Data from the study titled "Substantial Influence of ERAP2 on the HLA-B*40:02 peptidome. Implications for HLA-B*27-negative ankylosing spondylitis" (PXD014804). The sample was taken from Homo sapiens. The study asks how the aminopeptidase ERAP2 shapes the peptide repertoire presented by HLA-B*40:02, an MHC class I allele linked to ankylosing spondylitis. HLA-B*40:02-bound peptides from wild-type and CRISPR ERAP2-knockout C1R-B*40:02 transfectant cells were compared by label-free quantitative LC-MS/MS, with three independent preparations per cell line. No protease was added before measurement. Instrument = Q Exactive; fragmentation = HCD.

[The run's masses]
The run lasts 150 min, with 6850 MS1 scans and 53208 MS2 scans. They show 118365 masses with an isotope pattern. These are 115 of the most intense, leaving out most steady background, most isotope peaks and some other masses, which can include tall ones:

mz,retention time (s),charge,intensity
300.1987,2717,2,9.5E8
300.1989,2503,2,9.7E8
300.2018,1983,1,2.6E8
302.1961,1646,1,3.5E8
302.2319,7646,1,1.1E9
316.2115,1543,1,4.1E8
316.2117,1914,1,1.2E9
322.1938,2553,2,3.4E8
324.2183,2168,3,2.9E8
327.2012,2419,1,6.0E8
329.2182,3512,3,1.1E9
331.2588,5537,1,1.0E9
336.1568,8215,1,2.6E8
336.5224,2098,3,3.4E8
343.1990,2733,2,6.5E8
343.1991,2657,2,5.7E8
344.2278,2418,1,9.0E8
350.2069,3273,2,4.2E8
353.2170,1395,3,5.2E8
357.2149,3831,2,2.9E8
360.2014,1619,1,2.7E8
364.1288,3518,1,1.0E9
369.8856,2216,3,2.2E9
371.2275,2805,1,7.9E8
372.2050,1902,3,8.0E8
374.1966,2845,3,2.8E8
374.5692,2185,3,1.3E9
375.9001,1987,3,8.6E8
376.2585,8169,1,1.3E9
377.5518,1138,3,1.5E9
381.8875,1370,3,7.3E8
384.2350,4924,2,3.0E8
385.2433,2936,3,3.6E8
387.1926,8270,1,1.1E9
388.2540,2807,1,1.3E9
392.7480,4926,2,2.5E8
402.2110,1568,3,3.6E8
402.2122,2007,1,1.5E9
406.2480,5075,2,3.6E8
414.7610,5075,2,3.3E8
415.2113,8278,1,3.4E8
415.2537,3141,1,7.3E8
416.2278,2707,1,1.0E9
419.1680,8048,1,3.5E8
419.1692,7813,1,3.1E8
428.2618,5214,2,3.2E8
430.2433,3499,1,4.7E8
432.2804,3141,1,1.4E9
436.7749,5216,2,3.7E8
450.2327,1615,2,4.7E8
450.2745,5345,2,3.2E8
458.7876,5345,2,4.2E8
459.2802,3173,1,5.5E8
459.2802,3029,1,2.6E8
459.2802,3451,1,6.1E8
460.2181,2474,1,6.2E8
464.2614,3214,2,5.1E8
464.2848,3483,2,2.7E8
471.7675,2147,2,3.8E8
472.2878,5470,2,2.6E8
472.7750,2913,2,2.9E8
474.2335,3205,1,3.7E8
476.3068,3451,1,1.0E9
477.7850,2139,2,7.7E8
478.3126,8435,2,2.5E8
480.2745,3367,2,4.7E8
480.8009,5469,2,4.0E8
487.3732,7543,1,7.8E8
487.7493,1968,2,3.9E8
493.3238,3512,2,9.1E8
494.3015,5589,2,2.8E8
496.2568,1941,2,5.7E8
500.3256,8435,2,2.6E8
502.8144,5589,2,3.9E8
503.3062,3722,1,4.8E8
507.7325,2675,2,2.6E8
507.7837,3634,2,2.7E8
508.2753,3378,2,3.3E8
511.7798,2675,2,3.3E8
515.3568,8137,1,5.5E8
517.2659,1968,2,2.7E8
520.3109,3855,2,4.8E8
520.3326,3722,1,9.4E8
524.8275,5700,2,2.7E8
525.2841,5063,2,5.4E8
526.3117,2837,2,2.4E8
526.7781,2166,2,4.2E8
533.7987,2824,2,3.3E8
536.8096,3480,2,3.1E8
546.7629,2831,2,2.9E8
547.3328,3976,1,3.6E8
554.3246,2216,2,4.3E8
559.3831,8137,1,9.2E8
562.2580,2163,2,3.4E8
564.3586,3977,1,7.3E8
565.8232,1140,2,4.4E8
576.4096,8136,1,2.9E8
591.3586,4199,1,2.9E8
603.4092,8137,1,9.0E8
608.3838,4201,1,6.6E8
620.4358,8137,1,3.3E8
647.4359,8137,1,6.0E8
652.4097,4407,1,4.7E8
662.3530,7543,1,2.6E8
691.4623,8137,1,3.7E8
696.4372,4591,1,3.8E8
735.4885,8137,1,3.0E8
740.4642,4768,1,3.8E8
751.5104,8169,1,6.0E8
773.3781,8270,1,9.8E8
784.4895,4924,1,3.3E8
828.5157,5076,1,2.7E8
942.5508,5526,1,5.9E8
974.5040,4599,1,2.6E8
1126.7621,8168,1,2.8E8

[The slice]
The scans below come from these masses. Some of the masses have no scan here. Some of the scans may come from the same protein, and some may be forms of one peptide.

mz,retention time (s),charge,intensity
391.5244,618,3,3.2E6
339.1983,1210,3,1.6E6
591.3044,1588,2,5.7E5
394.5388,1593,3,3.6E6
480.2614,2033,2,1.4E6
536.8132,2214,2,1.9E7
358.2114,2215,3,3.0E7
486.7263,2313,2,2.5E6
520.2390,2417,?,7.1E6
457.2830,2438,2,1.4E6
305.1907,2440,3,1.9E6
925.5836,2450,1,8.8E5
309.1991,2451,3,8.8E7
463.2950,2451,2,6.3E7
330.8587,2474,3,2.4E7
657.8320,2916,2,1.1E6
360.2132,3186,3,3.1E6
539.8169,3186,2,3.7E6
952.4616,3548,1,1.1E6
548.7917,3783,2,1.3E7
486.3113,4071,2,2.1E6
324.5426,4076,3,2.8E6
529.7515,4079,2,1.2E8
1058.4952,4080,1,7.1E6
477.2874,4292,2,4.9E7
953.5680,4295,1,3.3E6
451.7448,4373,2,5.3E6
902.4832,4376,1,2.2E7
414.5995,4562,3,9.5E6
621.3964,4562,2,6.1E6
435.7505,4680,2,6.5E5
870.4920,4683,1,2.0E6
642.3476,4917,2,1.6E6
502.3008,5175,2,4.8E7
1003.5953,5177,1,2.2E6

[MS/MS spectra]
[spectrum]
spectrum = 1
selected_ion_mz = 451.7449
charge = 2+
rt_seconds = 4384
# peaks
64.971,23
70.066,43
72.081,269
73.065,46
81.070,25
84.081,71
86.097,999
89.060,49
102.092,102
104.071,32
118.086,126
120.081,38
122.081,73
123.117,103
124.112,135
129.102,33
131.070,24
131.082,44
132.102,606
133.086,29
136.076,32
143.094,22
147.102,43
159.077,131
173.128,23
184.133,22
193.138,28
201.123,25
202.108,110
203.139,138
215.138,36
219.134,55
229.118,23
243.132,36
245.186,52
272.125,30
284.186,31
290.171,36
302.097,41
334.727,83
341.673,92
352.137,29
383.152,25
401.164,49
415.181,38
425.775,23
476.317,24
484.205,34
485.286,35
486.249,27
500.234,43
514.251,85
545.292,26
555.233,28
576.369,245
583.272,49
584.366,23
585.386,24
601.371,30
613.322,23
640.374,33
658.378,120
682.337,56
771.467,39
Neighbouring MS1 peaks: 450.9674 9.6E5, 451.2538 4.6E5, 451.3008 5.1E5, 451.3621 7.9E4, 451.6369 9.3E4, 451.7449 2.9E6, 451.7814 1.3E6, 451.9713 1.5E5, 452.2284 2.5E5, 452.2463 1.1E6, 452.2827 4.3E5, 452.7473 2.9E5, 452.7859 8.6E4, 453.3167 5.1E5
Matches: {"IEGDVVSAL": "95%", "AVDDIVSAL": "5%"}
Source protein: LIM and senescent cell antigen-like-containing domain protein 1 (LIMS1, P48059) (or a close relative)
Peak identities (top candidate): 72.08 V immonium, 86.10 L/I immonium, 131.08 int SA-CO, 132.10 y1, 159.08 int SA, 203.14 y2, 215.14 a2, 243.13 b2, 272.13 int GDV, 290.17 y3, 302.10 int EGD, 401.16 int EGDV, 415.18 b4, 514.25 b5, 613.32 b6, 682.34 b7-H2O

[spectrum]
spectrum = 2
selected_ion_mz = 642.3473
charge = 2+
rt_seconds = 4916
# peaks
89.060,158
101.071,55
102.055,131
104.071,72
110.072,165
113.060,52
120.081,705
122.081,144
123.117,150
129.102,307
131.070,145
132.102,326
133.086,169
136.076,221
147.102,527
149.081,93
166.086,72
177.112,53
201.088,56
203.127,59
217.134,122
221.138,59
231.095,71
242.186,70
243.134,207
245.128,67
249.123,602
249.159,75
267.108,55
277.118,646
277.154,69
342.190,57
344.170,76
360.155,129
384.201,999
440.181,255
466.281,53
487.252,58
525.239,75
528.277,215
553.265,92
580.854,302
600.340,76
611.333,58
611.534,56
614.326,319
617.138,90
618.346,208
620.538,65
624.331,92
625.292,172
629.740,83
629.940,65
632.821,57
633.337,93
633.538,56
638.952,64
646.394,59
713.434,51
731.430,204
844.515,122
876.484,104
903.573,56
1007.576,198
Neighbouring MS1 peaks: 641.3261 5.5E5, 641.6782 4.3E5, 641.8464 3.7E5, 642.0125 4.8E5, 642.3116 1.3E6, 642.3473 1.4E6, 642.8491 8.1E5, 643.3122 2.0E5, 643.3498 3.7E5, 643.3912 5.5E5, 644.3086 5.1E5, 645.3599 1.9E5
Matches: {"FEYLLKQTEL": "99%"}
Source protein: SWI/SNF-related matrix-associated actin-dependent regulator of chromatin subfamily A member 5 (SMARCA5, O60264)
Peak identities: 101.07 Q immonium, 102.06 E immonium, 120.08 F immonium, 132.10 y1, 136.08 Y immonium, 243.13 y2-H2O, 249.12 a2, 277.12 b2, 440.18 b3, 487.25 int KQTE, 553.27 b4, 600.34 y5-H2O, 618.35 y5, 633.34 precursor-H2O++, 731.43 y6, 844.52 y7, 1007.58 y8

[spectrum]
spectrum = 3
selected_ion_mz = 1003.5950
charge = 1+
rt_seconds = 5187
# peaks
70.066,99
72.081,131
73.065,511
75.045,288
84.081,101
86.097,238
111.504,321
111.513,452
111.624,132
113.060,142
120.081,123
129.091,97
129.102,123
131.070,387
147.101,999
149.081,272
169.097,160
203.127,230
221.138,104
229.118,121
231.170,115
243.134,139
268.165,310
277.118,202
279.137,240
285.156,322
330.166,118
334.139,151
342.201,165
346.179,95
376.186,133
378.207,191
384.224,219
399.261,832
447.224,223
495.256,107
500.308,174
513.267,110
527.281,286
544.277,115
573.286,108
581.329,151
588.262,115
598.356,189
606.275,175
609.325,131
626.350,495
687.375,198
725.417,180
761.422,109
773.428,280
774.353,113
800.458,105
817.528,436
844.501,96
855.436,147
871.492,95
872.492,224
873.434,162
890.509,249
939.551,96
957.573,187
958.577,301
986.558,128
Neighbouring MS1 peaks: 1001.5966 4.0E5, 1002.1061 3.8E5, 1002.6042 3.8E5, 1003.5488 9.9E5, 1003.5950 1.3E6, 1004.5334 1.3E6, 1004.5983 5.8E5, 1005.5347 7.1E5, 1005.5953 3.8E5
Matches: {"GEFIIGRVI": "90%"}
Source protein: LIM and senescent cell antigen-like-containing domain protein 1 (LIMS1, P48059) (or a close relative)
Peak identities: 72.08 V immonium, 86.10 L/I immonium, 120.08 F immonium, 231.17 y2, 334.14 b3, 447.22 b4, 773.43 b7, 817.53 y7, 844.50 a8, 872.49 b8, 986.56 precursor-NH3

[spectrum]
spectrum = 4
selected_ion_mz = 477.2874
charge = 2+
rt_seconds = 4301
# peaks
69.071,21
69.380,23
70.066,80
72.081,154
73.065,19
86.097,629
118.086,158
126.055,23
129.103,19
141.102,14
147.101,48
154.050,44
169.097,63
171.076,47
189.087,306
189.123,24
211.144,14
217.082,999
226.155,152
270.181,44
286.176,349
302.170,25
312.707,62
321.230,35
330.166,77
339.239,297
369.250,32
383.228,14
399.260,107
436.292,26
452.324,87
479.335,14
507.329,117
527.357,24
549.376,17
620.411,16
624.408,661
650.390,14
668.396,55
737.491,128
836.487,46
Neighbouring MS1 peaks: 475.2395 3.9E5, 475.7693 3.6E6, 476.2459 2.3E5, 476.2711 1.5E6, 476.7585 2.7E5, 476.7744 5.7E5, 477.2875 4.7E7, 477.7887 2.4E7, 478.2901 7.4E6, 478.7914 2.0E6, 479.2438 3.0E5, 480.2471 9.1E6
Matches: {"SEIPKLPAV": "99%"}
Source protein: Napsin-A (NAPSA, O96009)
Peak identities: 70.07 P immonium, 72.08 V immonium, 86.10 L/I immonium, 118.09 y1, 141.10 int PA-CO, 169.10 int PA, 189.09 a2, 189.12 y2, 211.14 int IP, 217.08 b2, 226.16 int PK, 286.18 y3, 302.17 a3, 312.71 y6++, 330.17 b3, 339.24 int IPK, 369.25 y7++, 383.23 b7++, 399.26 y4, 436.29 int PKLP, 452.32 int IPKL, 507.33 int PKLPA, 527.36 y5, 624.41 y6, 650.39 b6-H2O, 668.40 b6, 737.49 y7, 836.49 b8

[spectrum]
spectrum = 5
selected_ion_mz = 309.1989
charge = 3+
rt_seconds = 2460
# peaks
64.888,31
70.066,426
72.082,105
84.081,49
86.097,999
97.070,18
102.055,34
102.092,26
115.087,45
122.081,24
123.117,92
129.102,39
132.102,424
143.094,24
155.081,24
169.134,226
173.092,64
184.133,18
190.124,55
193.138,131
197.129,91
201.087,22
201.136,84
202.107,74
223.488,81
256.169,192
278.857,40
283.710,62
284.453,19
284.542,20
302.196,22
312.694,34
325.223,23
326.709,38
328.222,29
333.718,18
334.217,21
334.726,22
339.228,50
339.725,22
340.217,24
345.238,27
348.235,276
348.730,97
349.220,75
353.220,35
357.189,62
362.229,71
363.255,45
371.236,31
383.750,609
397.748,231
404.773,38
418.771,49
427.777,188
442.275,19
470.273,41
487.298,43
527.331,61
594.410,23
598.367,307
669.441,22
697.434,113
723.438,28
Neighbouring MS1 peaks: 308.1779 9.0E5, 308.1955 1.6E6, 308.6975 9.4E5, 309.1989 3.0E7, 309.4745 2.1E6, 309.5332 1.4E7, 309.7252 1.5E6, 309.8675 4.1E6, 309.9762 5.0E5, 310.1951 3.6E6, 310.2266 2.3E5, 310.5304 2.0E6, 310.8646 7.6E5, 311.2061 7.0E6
Matches: {"AERIKPVL": "99%"}
Source protein: Elongation factor 2 (EEF2, P13639)
Peak identities: 70.07 P immonium, 72.08 V immonium, 84.08 K-NH3 immonium, 86.10 L/I immonium, 102.06 E immonium, 132.10 y1, 169.13 int PV-CO, 173.09 a2, 197.13 int PV, 201.09 b2, 325.22 int KPV, 328.22 y3, 357.19 b3, 363.26 y6++, 397.75 b7++, 418.77 y7-H2O++, 427.78 y7++, 442.28 a4, 470.27 b4, 527.33 int ERIK, 598.37 b5

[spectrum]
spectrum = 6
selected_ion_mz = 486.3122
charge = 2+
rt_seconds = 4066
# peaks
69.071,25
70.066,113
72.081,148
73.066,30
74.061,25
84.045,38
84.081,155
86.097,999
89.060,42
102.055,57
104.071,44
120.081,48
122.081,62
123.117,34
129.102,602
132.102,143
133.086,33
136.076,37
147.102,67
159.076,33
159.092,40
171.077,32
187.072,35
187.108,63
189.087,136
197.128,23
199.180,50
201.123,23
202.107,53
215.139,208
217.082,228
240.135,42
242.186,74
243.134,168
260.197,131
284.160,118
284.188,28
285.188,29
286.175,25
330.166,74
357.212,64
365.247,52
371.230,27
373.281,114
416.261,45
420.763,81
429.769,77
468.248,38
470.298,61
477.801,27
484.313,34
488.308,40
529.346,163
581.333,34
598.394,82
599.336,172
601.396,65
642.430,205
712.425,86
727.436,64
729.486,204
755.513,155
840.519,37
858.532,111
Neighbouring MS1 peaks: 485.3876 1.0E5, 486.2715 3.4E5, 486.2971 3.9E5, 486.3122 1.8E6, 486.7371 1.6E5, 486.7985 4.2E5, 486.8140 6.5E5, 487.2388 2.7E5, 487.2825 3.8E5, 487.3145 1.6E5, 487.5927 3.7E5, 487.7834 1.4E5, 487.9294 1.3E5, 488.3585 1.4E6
Matches: {"IEKLDIKL": "99%"}
Source protein: Elongation factor 2 (EEF2, P13639)
Peak identities: 84.05 E-H2O immonium, 84.08 K-NH3 immonium, 86.10 L/I immonium, 102.06 E immonium, 132.10 y1, 215.14 a2, 242.19 y2-H2O, 243.13 b2, 260.20 y2, 357.21 int KLD, 365.25 y6++, 371.23 b3, 373.28 y3, 420.76 b7++, 429.77 y7++, 470.30 y4-H2O, 477.80 precursor-NH3++, 484.31 b4, 488.31 y4, 581.33 b5-H2O, 599.34 b5, 601.40 y5, 712.43 b6, 729.49 y6, 840.52 b7, 858.53 y7

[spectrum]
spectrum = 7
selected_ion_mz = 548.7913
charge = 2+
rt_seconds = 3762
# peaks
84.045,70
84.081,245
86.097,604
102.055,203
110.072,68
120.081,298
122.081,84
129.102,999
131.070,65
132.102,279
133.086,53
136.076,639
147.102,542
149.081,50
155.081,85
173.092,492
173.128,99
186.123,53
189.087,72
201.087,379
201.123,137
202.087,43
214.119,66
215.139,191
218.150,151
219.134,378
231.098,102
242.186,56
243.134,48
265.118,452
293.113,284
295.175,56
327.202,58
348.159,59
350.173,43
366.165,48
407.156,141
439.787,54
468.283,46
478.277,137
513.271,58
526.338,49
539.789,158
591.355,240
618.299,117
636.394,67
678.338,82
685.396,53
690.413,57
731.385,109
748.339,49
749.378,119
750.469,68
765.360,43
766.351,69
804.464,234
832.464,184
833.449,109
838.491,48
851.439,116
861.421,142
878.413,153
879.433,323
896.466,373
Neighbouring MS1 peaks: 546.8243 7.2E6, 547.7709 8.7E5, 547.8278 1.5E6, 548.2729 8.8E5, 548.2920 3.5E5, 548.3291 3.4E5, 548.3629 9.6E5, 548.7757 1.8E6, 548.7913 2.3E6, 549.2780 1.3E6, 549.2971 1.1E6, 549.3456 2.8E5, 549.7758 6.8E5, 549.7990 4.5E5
Matches: {"YENVIKAM[Oxidation]L": "99%"}
Source protein: Tyrosine--tRNA ligase, cytoplasmic (YARS1, P54577)
Peak identities: 84.05 E-H2O immonium, 84.08 K-NH3 immonium, 86.10 L/I immonium, 102.06 E immonium, 132.10 y1, 136.08 Y immonium, 215.14 y2-CH4SO, 265.12 a2, 293.11 b2, 327.20 int NVI, 350.17 y3, 407.16 b3, 539.79 precursor-H2O++, 591.36 y5, 690.41 y6, 804.46 y7

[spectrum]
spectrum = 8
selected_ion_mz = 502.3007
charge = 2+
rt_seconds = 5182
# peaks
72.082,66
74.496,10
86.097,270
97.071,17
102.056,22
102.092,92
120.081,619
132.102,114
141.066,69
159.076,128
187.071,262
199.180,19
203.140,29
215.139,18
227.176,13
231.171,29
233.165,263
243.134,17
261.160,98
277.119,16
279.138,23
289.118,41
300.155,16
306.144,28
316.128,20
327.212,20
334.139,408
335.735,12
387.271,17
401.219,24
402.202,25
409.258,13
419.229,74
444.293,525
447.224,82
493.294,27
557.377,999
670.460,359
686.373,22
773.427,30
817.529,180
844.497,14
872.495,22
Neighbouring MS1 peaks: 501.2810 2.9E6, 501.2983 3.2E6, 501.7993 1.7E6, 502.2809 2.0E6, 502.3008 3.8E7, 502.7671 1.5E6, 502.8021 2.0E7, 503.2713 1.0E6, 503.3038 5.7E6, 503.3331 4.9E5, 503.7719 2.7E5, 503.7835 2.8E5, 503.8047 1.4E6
Same neutral mass as scan 3, in a different charge state and at about the same time. The peaks in common include that scan's b3, b4, b7, b8, y2 and y7.
Matches: {"GEFIIGRVI": "99%"}
Source protein: LIM and senescent cell antigen-like-containing domain protein 1 (LIMS1, P48059) (or a close relative)
Peak identities: 72.08 V immonium, 86.10 L/I immonium, 102.06 E immonium, 120.08 F immonium, 132.10 y1, 159.08 a2, 187.07 b2, 199.18 int II-CO, 227.18 int II, 231.17 y2, 233.17 int FI-CO, 261.16 int FI, 277.12 int EF, 306.14 a3, 316.13 b3-H2O, 327.21 int IGR, 334.14 b3, 335.74 y6++, 387.27 y3, 419.23 a4, 444.29 y4, 447.22 b4, 493.29 precursor-H2O++, 557.38 y5, 670.46 y6, 773.43 b7, 817.53 y7, 872.50 b8

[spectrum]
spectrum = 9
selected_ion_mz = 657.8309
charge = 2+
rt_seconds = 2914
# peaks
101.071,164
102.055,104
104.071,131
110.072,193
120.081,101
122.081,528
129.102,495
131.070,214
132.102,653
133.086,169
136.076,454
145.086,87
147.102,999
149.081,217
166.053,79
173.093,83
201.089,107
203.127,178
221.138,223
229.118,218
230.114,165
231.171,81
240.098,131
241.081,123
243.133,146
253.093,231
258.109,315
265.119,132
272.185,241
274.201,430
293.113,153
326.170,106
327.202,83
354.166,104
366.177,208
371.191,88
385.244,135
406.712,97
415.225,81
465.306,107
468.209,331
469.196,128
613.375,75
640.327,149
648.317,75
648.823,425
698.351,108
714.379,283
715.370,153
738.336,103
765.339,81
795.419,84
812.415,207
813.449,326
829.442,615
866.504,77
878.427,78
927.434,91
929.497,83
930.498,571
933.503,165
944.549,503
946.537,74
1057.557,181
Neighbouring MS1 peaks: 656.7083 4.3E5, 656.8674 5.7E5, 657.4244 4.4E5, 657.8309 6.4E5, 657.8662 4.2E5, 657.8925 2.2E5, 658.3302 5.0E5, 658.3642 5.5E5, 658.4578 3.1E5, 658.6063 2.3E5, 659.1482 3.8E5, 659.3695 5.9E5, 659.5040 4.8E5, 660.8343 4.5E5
Matches: {"QEIDPTKENQL": "99%"}
Source protein: Transmembrane 9 superfamily member 4 (TM9SF4, Q92544)
Peak identities: 101.07 a1, 102.06 E immonium, 132.10 y1, 230.11 a2, 240.10 b2-H2O, 241.08 b2-NH3, 243.13 y2-NH3, 258.11 b2, 326.17 int IDP, 327.20 int PTK, 354.17 b3-NH3, 371.19 b3, 406.71 b7++, 415.23 y7++, 468.21 b4-H2O, 469.20 b4-NH3, 648.82 precursor-H2O++, 698.35 int PTKENQ, 714.38 y6-H2O, 812.42 b7, 829.44 y7, 927.43 y8-NH3, 1057.56 y9

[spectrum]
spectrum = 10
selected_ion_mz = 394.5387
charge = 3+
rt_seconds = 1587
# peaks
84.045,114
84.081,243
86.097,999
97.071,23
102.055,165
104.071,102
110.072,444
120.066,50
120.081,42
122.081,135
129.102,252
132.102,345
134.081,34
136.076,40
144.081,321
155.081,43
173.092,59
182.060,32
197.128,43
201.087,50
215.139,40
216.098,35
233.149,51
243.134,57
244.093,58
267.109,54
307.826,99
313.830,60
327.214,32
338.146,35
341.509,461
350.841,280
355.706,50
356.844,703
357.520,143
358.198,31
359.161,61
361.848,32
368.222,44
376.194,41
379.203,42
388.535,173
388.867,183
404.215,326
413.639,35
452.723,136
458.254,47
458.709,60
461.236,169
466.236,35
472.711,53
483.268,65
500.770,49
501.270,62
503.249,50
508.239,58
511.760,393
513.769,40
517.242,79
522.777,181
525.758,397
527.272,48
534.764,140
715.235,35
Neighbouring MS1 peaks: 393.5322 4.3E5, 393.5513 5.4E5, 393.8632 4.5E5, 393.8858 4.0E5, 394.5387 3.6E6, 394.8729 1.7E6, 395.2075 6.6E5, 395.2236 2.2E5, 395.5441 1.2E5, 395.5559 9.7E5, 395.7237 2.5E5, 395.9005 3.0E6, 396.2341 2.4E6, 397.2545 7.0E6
Matches: {"HERIRDNEL": "99%"}
Source protein: Centrosomal protein of 85 kDa-like (CEP85L, Q5SZL2)
Peak identities: 84.05 E-H2O immonium, 86.10 L/I immonium, 102.06 E immonium, 110.07 H immonium, 132.10 y1, 216.10 int NE-CO, 243.13 y2-H2O, 244.09 int NE, 267.11 b2, 388.54 precursor-H2O+++, 388.87 precursor-NH3+++, 404.22 b6++, 452.72 b7-NH3++, 458.25 y7++, 461.24 b7++, 513.77 y8-H2O++, 517.24 b8-NH3++, 522.78 y8++, 525.76 b8++

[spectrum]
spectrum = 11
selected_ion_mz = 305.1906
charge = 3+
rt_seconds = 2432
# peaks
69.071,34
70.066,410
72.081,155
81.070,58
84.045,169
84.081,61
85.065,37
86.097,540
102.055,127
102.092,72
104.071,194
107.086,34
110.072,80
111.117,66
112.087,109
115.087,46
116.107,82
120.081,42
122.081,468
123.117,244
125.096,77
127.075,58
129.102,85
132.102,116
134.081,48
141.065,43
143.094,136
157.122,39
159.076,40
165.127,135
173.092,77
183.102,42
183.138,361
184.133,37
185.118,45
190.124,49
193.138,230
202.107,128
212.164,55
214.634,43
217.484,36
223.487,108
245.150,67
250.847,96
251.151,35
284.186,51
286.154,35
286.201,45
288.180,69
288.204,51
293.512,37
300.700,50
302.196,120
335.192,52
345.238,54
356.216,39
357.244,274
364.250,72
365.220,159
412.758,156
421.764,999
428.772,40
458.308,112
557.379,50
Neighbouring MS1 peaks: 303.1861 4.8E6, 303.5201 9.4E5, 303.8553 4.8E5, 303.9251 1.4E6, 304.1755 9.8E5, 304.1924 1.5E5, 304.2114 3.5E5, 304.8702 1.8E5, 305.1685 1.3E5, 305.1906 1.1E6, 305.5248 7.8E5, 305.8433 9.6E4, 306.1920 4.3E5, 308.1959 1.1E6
Matches: {"AERVRVAL": "90%"}
Peak identities: 72.08 V immonium, 84.05 E-H2O immonium, 86.10 L/I immonium, 102.06 E immonium, 112.09 R-NH3 immonium, 132.10 y1, 173.09 a2, 356.22 b6++, 357.24 y6++, 412.76 y7-H2O++, 421.76 y7++, 458.31 y4, 557.38 y5

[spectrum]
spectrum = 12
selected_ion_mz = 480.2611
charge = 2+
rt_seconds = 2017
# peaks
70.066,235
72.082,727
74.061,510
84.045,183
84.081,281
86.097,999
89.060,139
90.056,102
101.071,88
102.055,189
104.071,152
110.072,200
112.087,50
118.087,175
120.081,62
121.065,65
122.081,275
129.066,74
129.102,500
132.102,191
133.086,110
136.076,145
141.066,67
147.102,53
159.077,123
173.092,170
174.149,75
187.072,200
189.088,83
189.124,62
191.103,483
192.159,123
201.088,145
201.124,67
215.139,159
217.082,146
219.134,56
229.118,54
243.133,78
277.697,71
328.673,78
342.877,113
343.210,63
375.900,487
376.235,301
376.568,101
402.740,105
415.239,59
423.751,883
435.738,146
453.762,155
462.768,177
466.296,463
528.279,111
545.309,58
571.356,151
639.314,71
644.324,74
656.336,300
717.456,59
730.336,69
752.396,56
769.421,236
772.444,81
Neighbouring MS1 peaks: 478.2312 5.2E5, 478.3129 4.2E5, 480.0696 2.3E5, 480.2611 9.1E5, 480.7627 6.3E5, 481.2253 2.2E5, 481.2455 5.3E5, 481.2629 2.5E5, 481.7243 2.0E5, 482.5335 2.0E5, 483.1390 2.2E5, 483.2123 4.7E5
Matches: {"KEGNVQITA": "98%"}
Source protein: Protein PRR14L (PRR14L, Q5THK1)
Peak identities: 72.08 V immonium, 74.06 T immonium, 84.05 E-H2O immonium, 84.08 K-NH3 immonium, 86.10 L/I immonium, 90.06 y1, 101.07 Q immonium, 102.06 E immonium, 173.09 y2-H2O, 191.10 y2, 328.67 b6++, 435.74 b8++, 528.28 b5, 639.31 b6-NH3, 656.34 b6, 752.40 b7-NH3, 769.42 b7

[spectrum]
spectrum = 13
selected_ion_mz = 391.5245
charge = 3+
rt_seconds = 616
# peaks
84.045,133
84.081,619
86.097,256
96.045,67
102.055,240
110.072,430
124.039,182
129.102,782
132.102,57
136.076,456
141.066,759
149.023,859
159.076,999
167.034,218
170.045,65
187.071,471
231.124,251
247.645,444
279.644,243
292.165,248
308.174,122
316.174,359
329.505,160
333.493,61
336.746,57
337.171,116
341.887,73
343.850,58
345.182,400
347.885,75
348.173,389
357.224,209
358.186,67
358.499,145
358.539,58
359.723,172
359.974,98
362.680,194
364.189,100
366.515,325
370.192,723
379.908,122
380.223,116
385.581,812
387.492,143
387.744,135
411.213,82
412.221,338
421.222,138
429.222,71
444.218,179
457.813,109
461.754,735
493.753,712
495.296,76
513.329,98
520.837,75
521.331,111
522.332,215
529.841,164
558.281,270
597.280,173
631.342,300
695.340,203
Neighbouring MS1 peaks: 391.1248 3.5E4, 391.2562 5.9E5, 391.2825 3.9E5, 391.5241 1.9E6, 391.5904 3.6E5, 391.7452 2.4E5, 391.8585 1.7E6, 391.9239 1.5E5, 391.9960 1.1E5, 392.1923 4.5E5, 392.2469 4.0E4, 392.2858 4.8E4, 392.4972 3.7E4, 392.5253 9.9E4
Matches: {"GEYKHHM[Oxidation]RV": "99%"}
Source protein: Zinc finger and BTB domain-containing protein 44 (ZBTB44, Q8NCP5)
Peak identities: 84.05 E-H2O immonium, 84.08 K-NH3 immonium, 102.06 E immonium, 110.07 H immonium, 136.08 Y immonium, 159.08 a2, 187.07 b2, 247.65 y4-CH4SO++, 279.64 y4++, 316.17 y5-CH4SO++, 329.51 y7+++, 348.17 y5++, 357.22 y3-CH4SO, 370.19 precursor-CH4SO+++, 380.22 y6-CH4SO++, 412.22 y6++, 421.22 y3, 429.22 int YKH, 461.75 y7-CH4SO++, 493.75 y7++, 558.28 y4, 597.28 b5-H2O, 631.34 y5-CH4SO, 695.34 y5

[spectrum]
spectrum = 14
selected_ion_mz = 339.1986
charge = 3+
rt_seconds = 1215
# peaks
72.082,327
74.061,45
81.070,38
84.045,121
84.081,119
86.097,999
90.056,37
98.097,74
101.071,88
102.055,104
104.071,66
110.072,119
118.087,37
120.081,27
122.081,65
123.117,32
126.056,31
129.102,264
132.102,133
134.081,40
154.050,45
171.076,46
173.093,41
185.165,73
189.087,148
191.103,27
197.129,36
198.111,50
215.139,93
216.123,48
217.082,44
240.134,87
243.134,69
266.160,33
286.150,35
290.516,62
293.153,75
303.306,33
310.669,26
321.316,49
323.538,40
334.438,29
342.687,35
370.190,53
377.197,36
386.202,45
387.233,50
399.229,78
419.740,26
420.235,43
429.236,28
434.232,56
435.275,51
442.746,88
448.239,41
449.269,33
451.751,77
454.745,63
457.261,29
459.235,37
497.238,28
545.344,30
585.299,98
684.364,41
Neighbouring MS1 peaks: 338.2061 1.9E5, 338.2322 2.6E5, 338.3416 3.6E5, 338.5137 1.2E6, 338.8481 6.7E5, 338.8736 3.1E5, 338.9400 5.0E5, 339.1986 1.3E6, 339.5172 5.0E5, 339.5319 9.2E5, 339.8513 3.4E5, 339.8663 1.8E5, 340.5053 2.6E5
Matches: {"LEKQEKQL": "50%", "LERELKDL": "25%"}
Source protein: Charged multivesicular body protein 2b (CHMP2B, Q9UQN3), if the peptide is right
Peak identities (top candidate): 84.05 E-H2O immonium, 84.08 K-NH3 immonium, 86.10 L/I immonium, 101.07 Q immonium, 102.06 E immonium, 132.10 y1, 215.14 a2, 243.13 b2, 386.20 int EKQ, 387.23 y6++, 434.23 b7-NH3++, 442.75 b7++, 451.75 y7++

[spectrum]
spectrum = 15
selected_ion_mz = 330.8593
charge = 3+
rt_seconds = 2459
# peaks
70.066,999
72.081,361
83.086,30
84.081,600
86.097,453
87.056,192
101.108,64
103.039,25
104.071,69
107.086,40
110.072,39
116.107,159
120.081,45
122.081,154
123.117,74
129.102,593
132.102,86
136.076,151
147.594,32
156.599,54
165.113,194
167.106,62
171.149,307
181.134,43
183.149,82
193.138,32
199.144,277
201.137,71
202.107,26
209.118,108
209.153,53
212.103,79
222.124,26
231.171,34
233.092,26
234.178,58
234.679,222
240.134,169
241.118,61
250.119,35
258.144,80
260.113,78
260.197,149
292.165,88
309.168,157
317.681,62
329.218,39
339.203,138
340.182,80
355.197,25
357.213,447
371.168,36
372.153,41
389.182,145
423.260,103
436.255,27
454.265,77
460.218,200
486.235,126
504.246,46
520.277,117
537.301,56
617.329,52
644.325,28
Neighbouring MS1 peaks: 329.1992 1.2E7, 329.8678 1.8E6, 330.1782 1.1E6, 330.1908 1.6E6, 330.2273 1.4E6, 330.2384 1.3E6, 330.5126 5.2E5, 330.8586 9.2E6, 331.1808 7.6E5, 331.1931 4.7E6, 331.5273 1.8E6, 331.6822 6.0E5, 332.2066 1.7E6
Matches: {"KEVPNYKL": "99%"}
Source protein: Small ribosomal subunit protein eS25 (RPS25, P62851)
Peak identities: 70.07 P immonium, 72.08 V immonium, 84.08 K-NH3 immonium, 86.10 L/I immonium, 87.06 N immonium, 101.11 a1, 132.10 y1, 136.08 Y immonium, 212.10 int PN, 240.13 b2-H2O, 241.12 b2-NH3, 258.14 b2, 260.20 y2, 292.17 int YK, 309.17 y5-NH3++, 317.68 y5++, 329.22 a3, 339.20 b3-H2O, 340.18 b3-NH3, 357.21 b3, 423.26 y3, 436.26 b4-H2O, 454.27 b4, 520.28 y4-NH3, 537.30 y4, 617.33 y5-NH3

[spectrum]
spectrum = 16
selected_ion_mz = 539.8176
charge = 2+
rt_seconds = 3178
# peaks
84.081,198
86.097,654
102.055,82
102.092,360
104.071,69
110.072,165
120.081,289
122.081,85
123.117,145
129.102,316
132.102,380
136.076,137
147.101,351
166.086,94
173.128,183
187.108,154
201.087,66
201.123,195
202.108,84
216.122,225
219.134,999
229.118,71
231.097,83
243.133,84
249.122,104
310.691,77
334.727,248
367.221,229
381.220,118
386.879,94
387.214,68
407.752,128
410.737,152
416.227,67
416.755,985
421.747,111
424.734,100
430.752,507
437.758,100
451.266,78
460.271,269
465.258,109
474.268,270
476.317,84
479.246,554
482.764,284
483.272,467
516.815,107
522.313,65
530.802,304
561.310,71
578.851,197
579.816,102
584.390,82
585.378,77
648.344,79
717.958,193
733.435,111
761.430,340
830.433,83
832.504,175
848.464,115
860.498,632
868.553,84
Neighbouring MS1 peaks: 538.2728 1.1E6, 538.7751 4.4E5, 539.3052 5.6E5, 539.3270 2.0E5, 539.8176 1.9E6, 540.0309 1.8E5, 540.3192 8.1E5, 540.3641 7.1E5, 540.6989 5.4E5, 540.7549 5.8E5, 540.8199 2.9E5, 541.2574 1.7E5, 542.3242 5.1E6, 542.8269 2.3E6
Matches: {"FERKSIVSL": "99%"}
Source protein: Protein PRR14L (PRR14L, Q5THK1)
Peak identities: 84.08 K-NH3 immonium, 86.10 L/I immonium, 102.06 E immonium, 120.08 F immonium, 132.10 y1, 201.12 y2-H2O, 219.13 y2, 249.12 a2, 381.22 b6++, 421.75 b7-H2O++, 430.75 b7++, 465.26 b8-H2O++, 474.27 b8++, 561.31 b4, 648.34 b5, 733.44 a6, 761.43 b6, 832.50 a7, 860.50 b7

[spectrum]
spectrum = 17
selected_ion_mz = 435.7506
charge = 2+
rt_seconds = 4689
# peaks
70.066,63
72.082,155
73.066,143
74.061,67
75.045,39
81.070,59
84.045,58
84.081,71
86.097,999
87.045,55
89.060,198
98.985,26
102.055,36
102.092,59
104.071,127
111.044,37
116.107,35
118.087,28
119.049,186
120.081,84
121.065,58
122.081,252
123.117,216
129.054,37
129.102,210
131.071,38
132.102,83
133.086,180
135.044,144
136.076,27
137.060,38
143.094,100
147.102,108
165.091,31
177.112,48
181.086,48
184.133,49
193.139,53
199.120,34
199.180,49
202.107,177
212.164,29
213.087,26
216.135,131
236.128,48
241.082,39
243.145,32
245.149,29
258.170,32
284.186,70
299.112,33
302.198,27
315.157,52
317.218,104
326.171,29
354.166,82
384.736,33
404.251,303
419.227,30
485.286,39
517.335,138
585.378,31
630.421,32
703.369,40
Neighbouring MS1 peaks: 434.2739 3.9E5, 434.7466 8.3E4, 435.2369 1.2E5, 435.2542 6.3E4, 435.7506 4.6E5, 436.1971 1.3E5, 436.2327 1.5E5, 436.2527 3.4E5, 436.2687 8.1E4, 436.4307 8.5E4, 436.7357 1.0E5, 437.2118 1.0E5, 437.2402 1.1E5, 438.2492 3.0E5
Matches: {"[Gln->pyro-Glu]-QELLSKGL": "90%", "[Gln->pyro-Glu]-QEIISKGL": "10%"}
Source protein: Small ribosomal subunit protein eS25 (RPS25, P62851) (or a close relative)
Peak identities (top candidate): 84.05 a1, 84.08 K-NH3 immonium, 86.10 L/I immonium, 102.06 E immonium, 132.10 y1, 213.09 a2, 241.08 b2, 317.22 y3, 326.17 a3, 354.17 b3, 404.25 y4, 517.34 y5, 630.42 y6

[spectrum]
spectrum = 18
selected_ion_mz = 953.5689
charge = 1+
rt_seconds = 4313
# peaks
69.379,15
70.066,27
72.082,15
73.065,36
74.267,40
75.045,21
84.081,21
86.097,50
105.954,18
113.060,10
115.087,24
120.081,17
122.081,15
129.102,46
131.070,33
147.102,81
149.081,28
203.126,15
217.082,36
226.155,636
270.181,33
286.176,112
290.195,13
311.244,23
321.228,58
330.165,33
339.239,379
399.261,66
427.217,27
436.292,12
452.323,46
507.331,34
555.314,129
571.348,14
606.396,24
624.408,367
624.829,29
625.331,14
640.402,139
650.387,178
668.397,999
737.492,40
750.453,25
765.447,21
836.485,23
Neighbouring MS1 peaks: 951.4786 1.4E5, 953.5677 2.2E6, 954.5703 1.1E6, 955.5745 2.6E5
Same neutral mass as scan 4, at another charge and at about the same time. Recurring here: that scan's b2, b3, b6, b8, y3, y4, y6 and y7.
Matches: {"SEIPKLPAV": "99%"}
Source protein: Napsin-A (NAPSA, O96009)
Peak identities: 70.07 P immonium, 72.08 V immonium, 84.08 K-NH3 immonium, 86.10 L/I immonium, 217.08 b2, 226.16 int PK, 286.18 y3, 330.17 b3, 339.24 int IPK, 399.26 y4, 427.22 b4, 436.29 int PKLP, 452.32 int IPKL, 507.33 int PKLPA, 555.31 b5, 624.41 y6, 640.40 a6, 650.39 b6-H2O, 668.40 b6, 737.49 y7, 765.45 b7, 836.49 b8

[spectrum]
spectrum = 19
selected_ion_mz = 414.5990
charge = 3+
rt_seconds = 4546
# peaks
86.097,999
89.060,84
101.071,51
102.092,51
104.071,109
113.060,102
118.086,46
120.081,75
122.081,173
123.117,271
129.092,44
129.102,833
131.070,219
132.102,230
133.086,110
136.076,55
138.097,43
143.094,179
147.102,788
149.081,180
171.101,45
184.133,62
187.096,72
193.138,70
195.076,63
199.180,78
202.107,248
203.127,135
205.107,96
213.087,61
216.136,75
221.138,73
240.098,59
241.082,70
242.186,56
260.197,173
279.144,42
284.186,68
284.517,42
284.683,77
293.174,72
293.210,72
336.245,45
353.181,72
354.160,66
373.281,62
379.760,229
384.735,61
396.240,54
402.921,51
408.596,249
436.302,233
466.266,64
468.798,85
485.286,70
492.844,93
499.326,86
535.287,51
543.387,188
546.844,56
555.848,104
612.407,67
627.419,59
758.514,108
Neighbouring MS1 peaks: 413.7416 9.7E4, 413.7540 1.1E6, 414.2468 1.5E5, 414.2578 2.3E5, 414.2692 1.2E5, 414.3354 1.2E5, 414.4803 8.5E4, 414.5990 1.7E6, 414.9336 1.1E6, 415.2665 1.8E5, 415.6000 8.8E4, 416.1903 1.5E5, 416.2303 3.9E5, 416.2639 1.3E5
Matches: {"QELLSKGLIKL": "99%"}
Source protein: Small ribosomal subunit protein eS25 (RPS25, P62851)
Peak identities: 86.10 L/I immonium, 101.07 a1, 132.10 y1, 240.10 b2-H2O, 241.08 b2-NH3, 242.19 y2-H2O, 260.20 y2, 336.25 y6++, 353.18 b3-H2O, 373.28 y3, 379.76 y7++, 408.60 precursor-H2O+++, 436.30 y8++, 466.27 b4-H2O, 492.84 y9++, 543.39 y5, 546.84 b10-H2O++, 555.85 b10++, 758.51 y7

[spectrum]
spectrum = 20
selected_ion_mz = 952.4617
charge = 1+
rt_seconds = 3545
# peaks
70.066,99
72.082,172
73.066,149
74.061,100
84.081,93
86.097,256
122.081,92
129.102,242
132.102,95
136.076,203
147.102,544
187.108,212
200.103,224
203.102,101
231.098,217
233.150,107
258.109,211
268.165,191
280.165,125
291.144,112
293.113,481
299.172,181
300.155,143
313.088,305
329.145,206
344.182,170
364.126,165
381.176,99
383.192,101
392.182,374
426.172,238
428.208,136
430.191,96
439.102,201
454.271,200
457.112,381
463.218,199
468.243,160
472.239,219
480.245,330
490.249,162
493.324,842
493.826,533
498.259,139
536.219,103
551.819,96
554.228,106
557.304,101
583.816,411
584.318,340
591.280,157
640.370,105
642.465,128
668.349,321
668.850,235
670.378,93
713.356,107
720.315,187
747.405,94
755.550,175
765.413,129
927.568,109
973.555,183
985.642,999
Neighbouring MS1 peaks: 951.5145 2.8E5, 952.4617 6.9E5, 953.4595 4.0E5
Matches: {"YEVAQETL": "99%"}
Source protein: Intraflagellar transport protein 70A (IFT70A, Q86WT1)
Peak identities: 72.08 V immonium, 74.06 T immonium, 86.10 L/I immonium, 132.10 y1, 136.08 Y immonium, 233.15 y2, 293.11 b2, 344.18 y3-H2O, 392.18 b3, 463.22 b4, 472.24 y4-H2O, 490.25 y4, 591.28 b5, 720.32 b6

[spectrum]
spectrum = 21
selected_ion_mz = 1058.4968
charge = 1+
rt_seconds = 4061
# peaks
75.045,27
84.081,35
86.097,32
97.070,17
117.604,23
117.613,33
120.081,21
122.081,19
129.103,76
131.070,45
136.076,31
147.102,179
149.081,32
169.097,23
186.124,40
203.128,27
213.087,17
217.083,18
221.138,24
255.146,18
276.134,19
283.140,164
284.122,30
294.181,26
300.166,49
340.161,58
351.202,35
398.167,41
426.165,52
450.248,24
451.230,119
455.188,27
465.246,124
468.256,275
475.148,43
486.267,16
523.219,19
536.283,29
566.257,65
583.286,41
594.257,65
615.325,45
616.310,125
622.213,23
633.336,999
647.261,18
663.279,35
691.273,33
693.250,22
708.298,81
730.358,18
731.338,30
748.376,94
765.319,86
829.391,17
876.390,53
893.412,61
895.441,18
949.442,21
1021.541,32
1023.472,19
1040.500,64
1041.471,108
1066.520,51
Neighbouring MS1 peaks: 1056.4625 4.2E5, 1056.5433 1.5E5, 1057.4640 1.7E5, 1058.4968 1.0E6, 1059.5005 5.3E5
Matches: {"YFDPANGKF": "99%"}
Source protein: Elongation factor 2 (EEF2, P13639)
Peak identities: 84.08 K-NH3 immonium, 120.08 F immonium, 136.08 Y immonium, 169.10 int PA, 186.12 int GK, 213.09 int DP, 283.14 a2, 284.12 int DPA, 294.18 y2, 300.17 int NGK, 340.16 int PANG, 351.20 y3, 398.17 a3, 426.17 b3, 465.25 y4, 468.26 int PANGK, 523.22 b4, 536.28 y5, 594.26 b5, 616.31 y6-NH3, 633.34 y6, 691.27 b6-NH3, 708.30 b6, 730.36 y7-H2O, 731.34 y7-NH3, 765.32 b7, 876.39 b8-NH3, 893.41 b8, 895.44 y8, 1041.47 precursor-NH3

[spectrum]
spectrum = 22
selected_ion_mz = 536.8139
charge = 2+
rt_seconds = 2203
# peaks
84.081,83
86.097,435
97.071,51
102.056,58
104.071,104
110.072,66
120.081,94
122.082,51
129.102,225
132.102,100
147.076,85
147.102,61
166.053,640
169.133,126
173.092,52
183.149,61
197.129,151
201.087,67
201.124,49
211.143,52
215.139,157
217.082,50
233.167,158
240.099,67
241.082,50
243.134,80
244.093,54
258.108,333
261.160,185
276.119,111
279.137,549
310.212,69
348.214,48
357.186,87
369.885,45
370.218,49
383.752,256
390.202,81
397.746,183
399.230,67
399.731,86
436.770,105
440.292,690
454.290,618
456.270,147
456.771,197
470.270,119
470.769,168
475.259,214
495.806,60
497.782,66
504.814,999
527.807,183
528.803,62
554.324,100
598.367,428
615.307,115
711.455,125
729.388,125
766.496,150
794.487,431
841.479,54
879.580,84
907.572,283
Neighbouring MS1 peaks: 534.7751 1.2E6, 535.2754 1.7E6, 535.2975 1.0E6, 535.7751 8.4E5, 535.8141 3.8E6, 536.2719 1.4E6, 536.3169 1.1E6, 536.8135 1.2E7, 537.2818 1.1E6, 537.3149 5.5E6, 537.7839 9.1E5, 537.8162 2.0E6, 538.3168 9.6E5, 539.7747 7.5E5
Compared with scan 5, the neutral mass is about 147.04 Da heavier. Shared peaks include that scan's b2, b3, b4, b5 and b7++. Moved by the same mass, divided by the ion's charge: scan 5's y1 to 279.14 (y2 here), y3 to 475.26 (y4 here), y6++ to 436.77 (y7++ here).
Matches: {"AERIKPVLM[Oxidation]": "99%"}
Source protein: Elongation factor 2 (EEF2, P13639)
Peak identities: 84.08 K-NH3 immonium, 86.10 L/I immonium, 102.06 E immonium, 166.05 y1, 169.13 int PV-CO, 173.09 a2, 197.13 int PV, 201.09 b2, 215.14 y2-CH4SO, 279.14 y2, 310.21 int PVL, 348.21 b6++, 357.19 b3, 397.75 b7++, 436.77 y7++, 454.29 b8++, 470.27 b4, 475.26 y4, 504.81 precursor-CH4SO++, 527.81 precursor-H2O++, 598.37 b5, 766.50 a7, 794.49 b7, 879.58 a8, 907.57 b8

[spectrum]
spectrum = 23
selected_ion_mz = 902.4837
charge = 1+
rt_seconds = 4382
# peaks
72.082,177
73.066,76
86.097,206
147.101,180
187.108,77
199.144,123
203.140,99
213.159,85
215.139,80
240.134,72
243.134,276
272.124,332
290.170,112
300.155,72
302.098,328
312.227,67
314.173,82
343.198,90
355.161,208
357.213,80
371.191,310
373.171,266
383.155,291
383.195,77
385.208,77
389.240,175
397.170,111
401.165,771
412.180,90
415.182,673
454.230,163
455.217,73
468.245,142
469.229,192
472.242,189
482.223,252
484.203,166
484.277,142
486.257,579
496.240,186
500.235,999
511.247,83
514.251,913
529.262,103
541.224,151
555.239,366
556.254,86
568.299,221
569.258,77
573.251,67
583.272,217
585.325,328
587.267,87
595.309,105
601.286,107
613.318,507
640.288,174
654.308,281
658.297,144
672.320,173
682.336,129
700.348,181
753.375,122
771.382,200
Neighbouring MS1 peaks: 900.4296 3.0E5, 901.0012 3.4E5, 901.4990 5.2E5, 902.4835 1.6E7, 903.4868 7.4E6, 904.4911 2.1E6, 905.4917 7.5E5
The same neutral mass as scan 1, at another charge and at about the same time. Shared peaks include that scan's b2, b4, b5, b6, y2 and y3.
Matches: {"IEGDVVSAL": "99%"}
Source protein: LIM and senescent cell antigen-like-containing domain protein 1 (LIMS1, P48059) (or a close relative)
Peak identities: 72.08 V immonium, 86.10 L/I immonium, 203.14 y2, 215.14 a2, 243.13 b2, 272.12 int GDV, 290.17 y3, 300.16 b3, 302.10 int EGD, 314.17 int DVV, 357.21 int VVSA, 371.19 int GDVV, 389.24 y4, 397.17 b4-H2O, 401.17 int EGDV, 415.18 b4, 486.26 a5, 496.24 b5-H2O, 514.25 b5, 585.33 y6-H2O, 595.31 b6-H2O, 613.32 b6, 682.34 b7-H2O, 700.35 b7, 753.38 b8-H2O, 771.38 b8

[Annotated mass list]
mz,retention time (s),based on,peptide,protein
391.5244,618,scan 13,GEYKHHM[Oxidation]RV,ZBTB44
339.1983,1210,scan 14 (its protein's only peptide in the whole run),LEKQEKQL (uncertain),"CHMP2B, if the peptide is right (rests on one peptide)"
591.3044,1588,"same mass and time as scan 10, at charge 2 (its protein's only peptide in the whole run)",HERIRDNEL,CEP85L (rests on one peptide)
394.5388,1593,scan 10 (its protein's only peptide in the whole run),HERIRDNEL,CEP85L (rests on one peptide)
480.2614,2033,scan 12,KEGNVQITA,PRR14L
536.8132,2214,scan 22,AERIKPVLM[Oxidation],EEF2
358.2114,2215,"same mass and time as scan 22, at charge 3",AERIKPVLM[Oxidation],EEF2
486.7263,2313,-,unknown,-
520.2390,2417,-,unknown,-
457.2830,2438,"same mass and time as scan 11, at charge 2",AERVRVAL,-
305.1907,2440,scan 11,AERVRVAL,-
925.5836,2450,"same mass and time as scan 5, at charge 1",AERIKPVL,EEF2
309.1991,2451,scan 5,AERIKPVL,EEF2
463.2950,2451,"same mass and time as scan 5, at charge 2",AERIKPVL,EEF2
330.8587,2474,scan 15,KEVPNYKL,RPS25
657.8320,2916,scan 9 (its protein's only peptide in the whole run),QEIDPTKENQL,TM9SF4 (rests on one peptide)
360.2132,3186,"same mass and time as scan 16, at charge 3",FERKSIVSL,PRR14L
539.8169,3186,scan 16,FERKSIVSL,PRR14L
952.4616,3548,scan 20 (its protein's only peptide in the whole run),YEVAQETL,IFT70A (rests on one peptide)
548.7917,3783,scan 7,YENVIKAM[Oxidation]L,YARS1
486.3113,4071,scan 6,IEKLDIKL,EEF2
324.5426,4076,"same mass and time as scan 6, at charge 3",IEKLDIKL,EEF2
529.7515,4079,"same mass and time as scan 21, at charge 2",YFDPANGKF,EEF2
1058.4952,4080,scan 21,YFDPANGKF,EEF2
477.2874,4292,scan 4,SEIPKLPAV,NAPSA
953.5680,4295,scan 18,SEIPKLPAV,NAPSA
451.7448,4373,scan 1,IEGDVVSAL,LIMS1 (or a close relative)
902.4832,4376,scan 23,IEGDVVSAL,LIMS1 (or a close relative)
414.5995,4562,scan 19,QELLSKGLIKL,RPS25
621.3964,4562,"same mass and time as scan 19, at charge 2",QELLSKGLIKL,RPS25
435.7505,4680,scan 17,[Gln->pyro-Glu]-QELLSKGL,RPS25 (or a close relative)
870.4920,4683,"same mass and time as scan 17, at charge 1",[Gln->pyro-Glu]-QELLSKGL,RPS25 (or a close relative)
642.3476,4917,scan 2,FEYLLKQTEL,SMARCA5
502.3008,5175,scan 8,GEFIIGRVI,LIMS1 (or a close relative)
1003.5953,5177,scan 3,GEFIIGRVI,LIMS1 (or a close relative)

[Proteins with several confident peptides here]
- Scans 1, 3, 8 and 23: 2 peptides of LIM and senescent cell antigen-like-containing domain protein 1 (LIMS1, P48059). These scans cover residues 75-83 and 259-267 of its 325 residues. Each could also come from a close relative.
- Scans 5, 6, 21 and 22: 4 peptides of Elongation factor 2 (EEF2, P13639). These scans cover residues 148-156, 265-273 and 316-323 of its 858 residues.
- Scans 12 and 16: 2 peptides of Protein PRR14L (PRR14L, Q5THK1). These scans cover residues 182-190 and 567-575 of its 2151 residues.
- Scans 15, 17 and 19: 3 peptides of Small ribosomal subunit protein eS25 (RPS25, P62851). These scans cover residues 60-67 and 89-99 of its 125 residues. 1 of the peptides could also come from a close relative.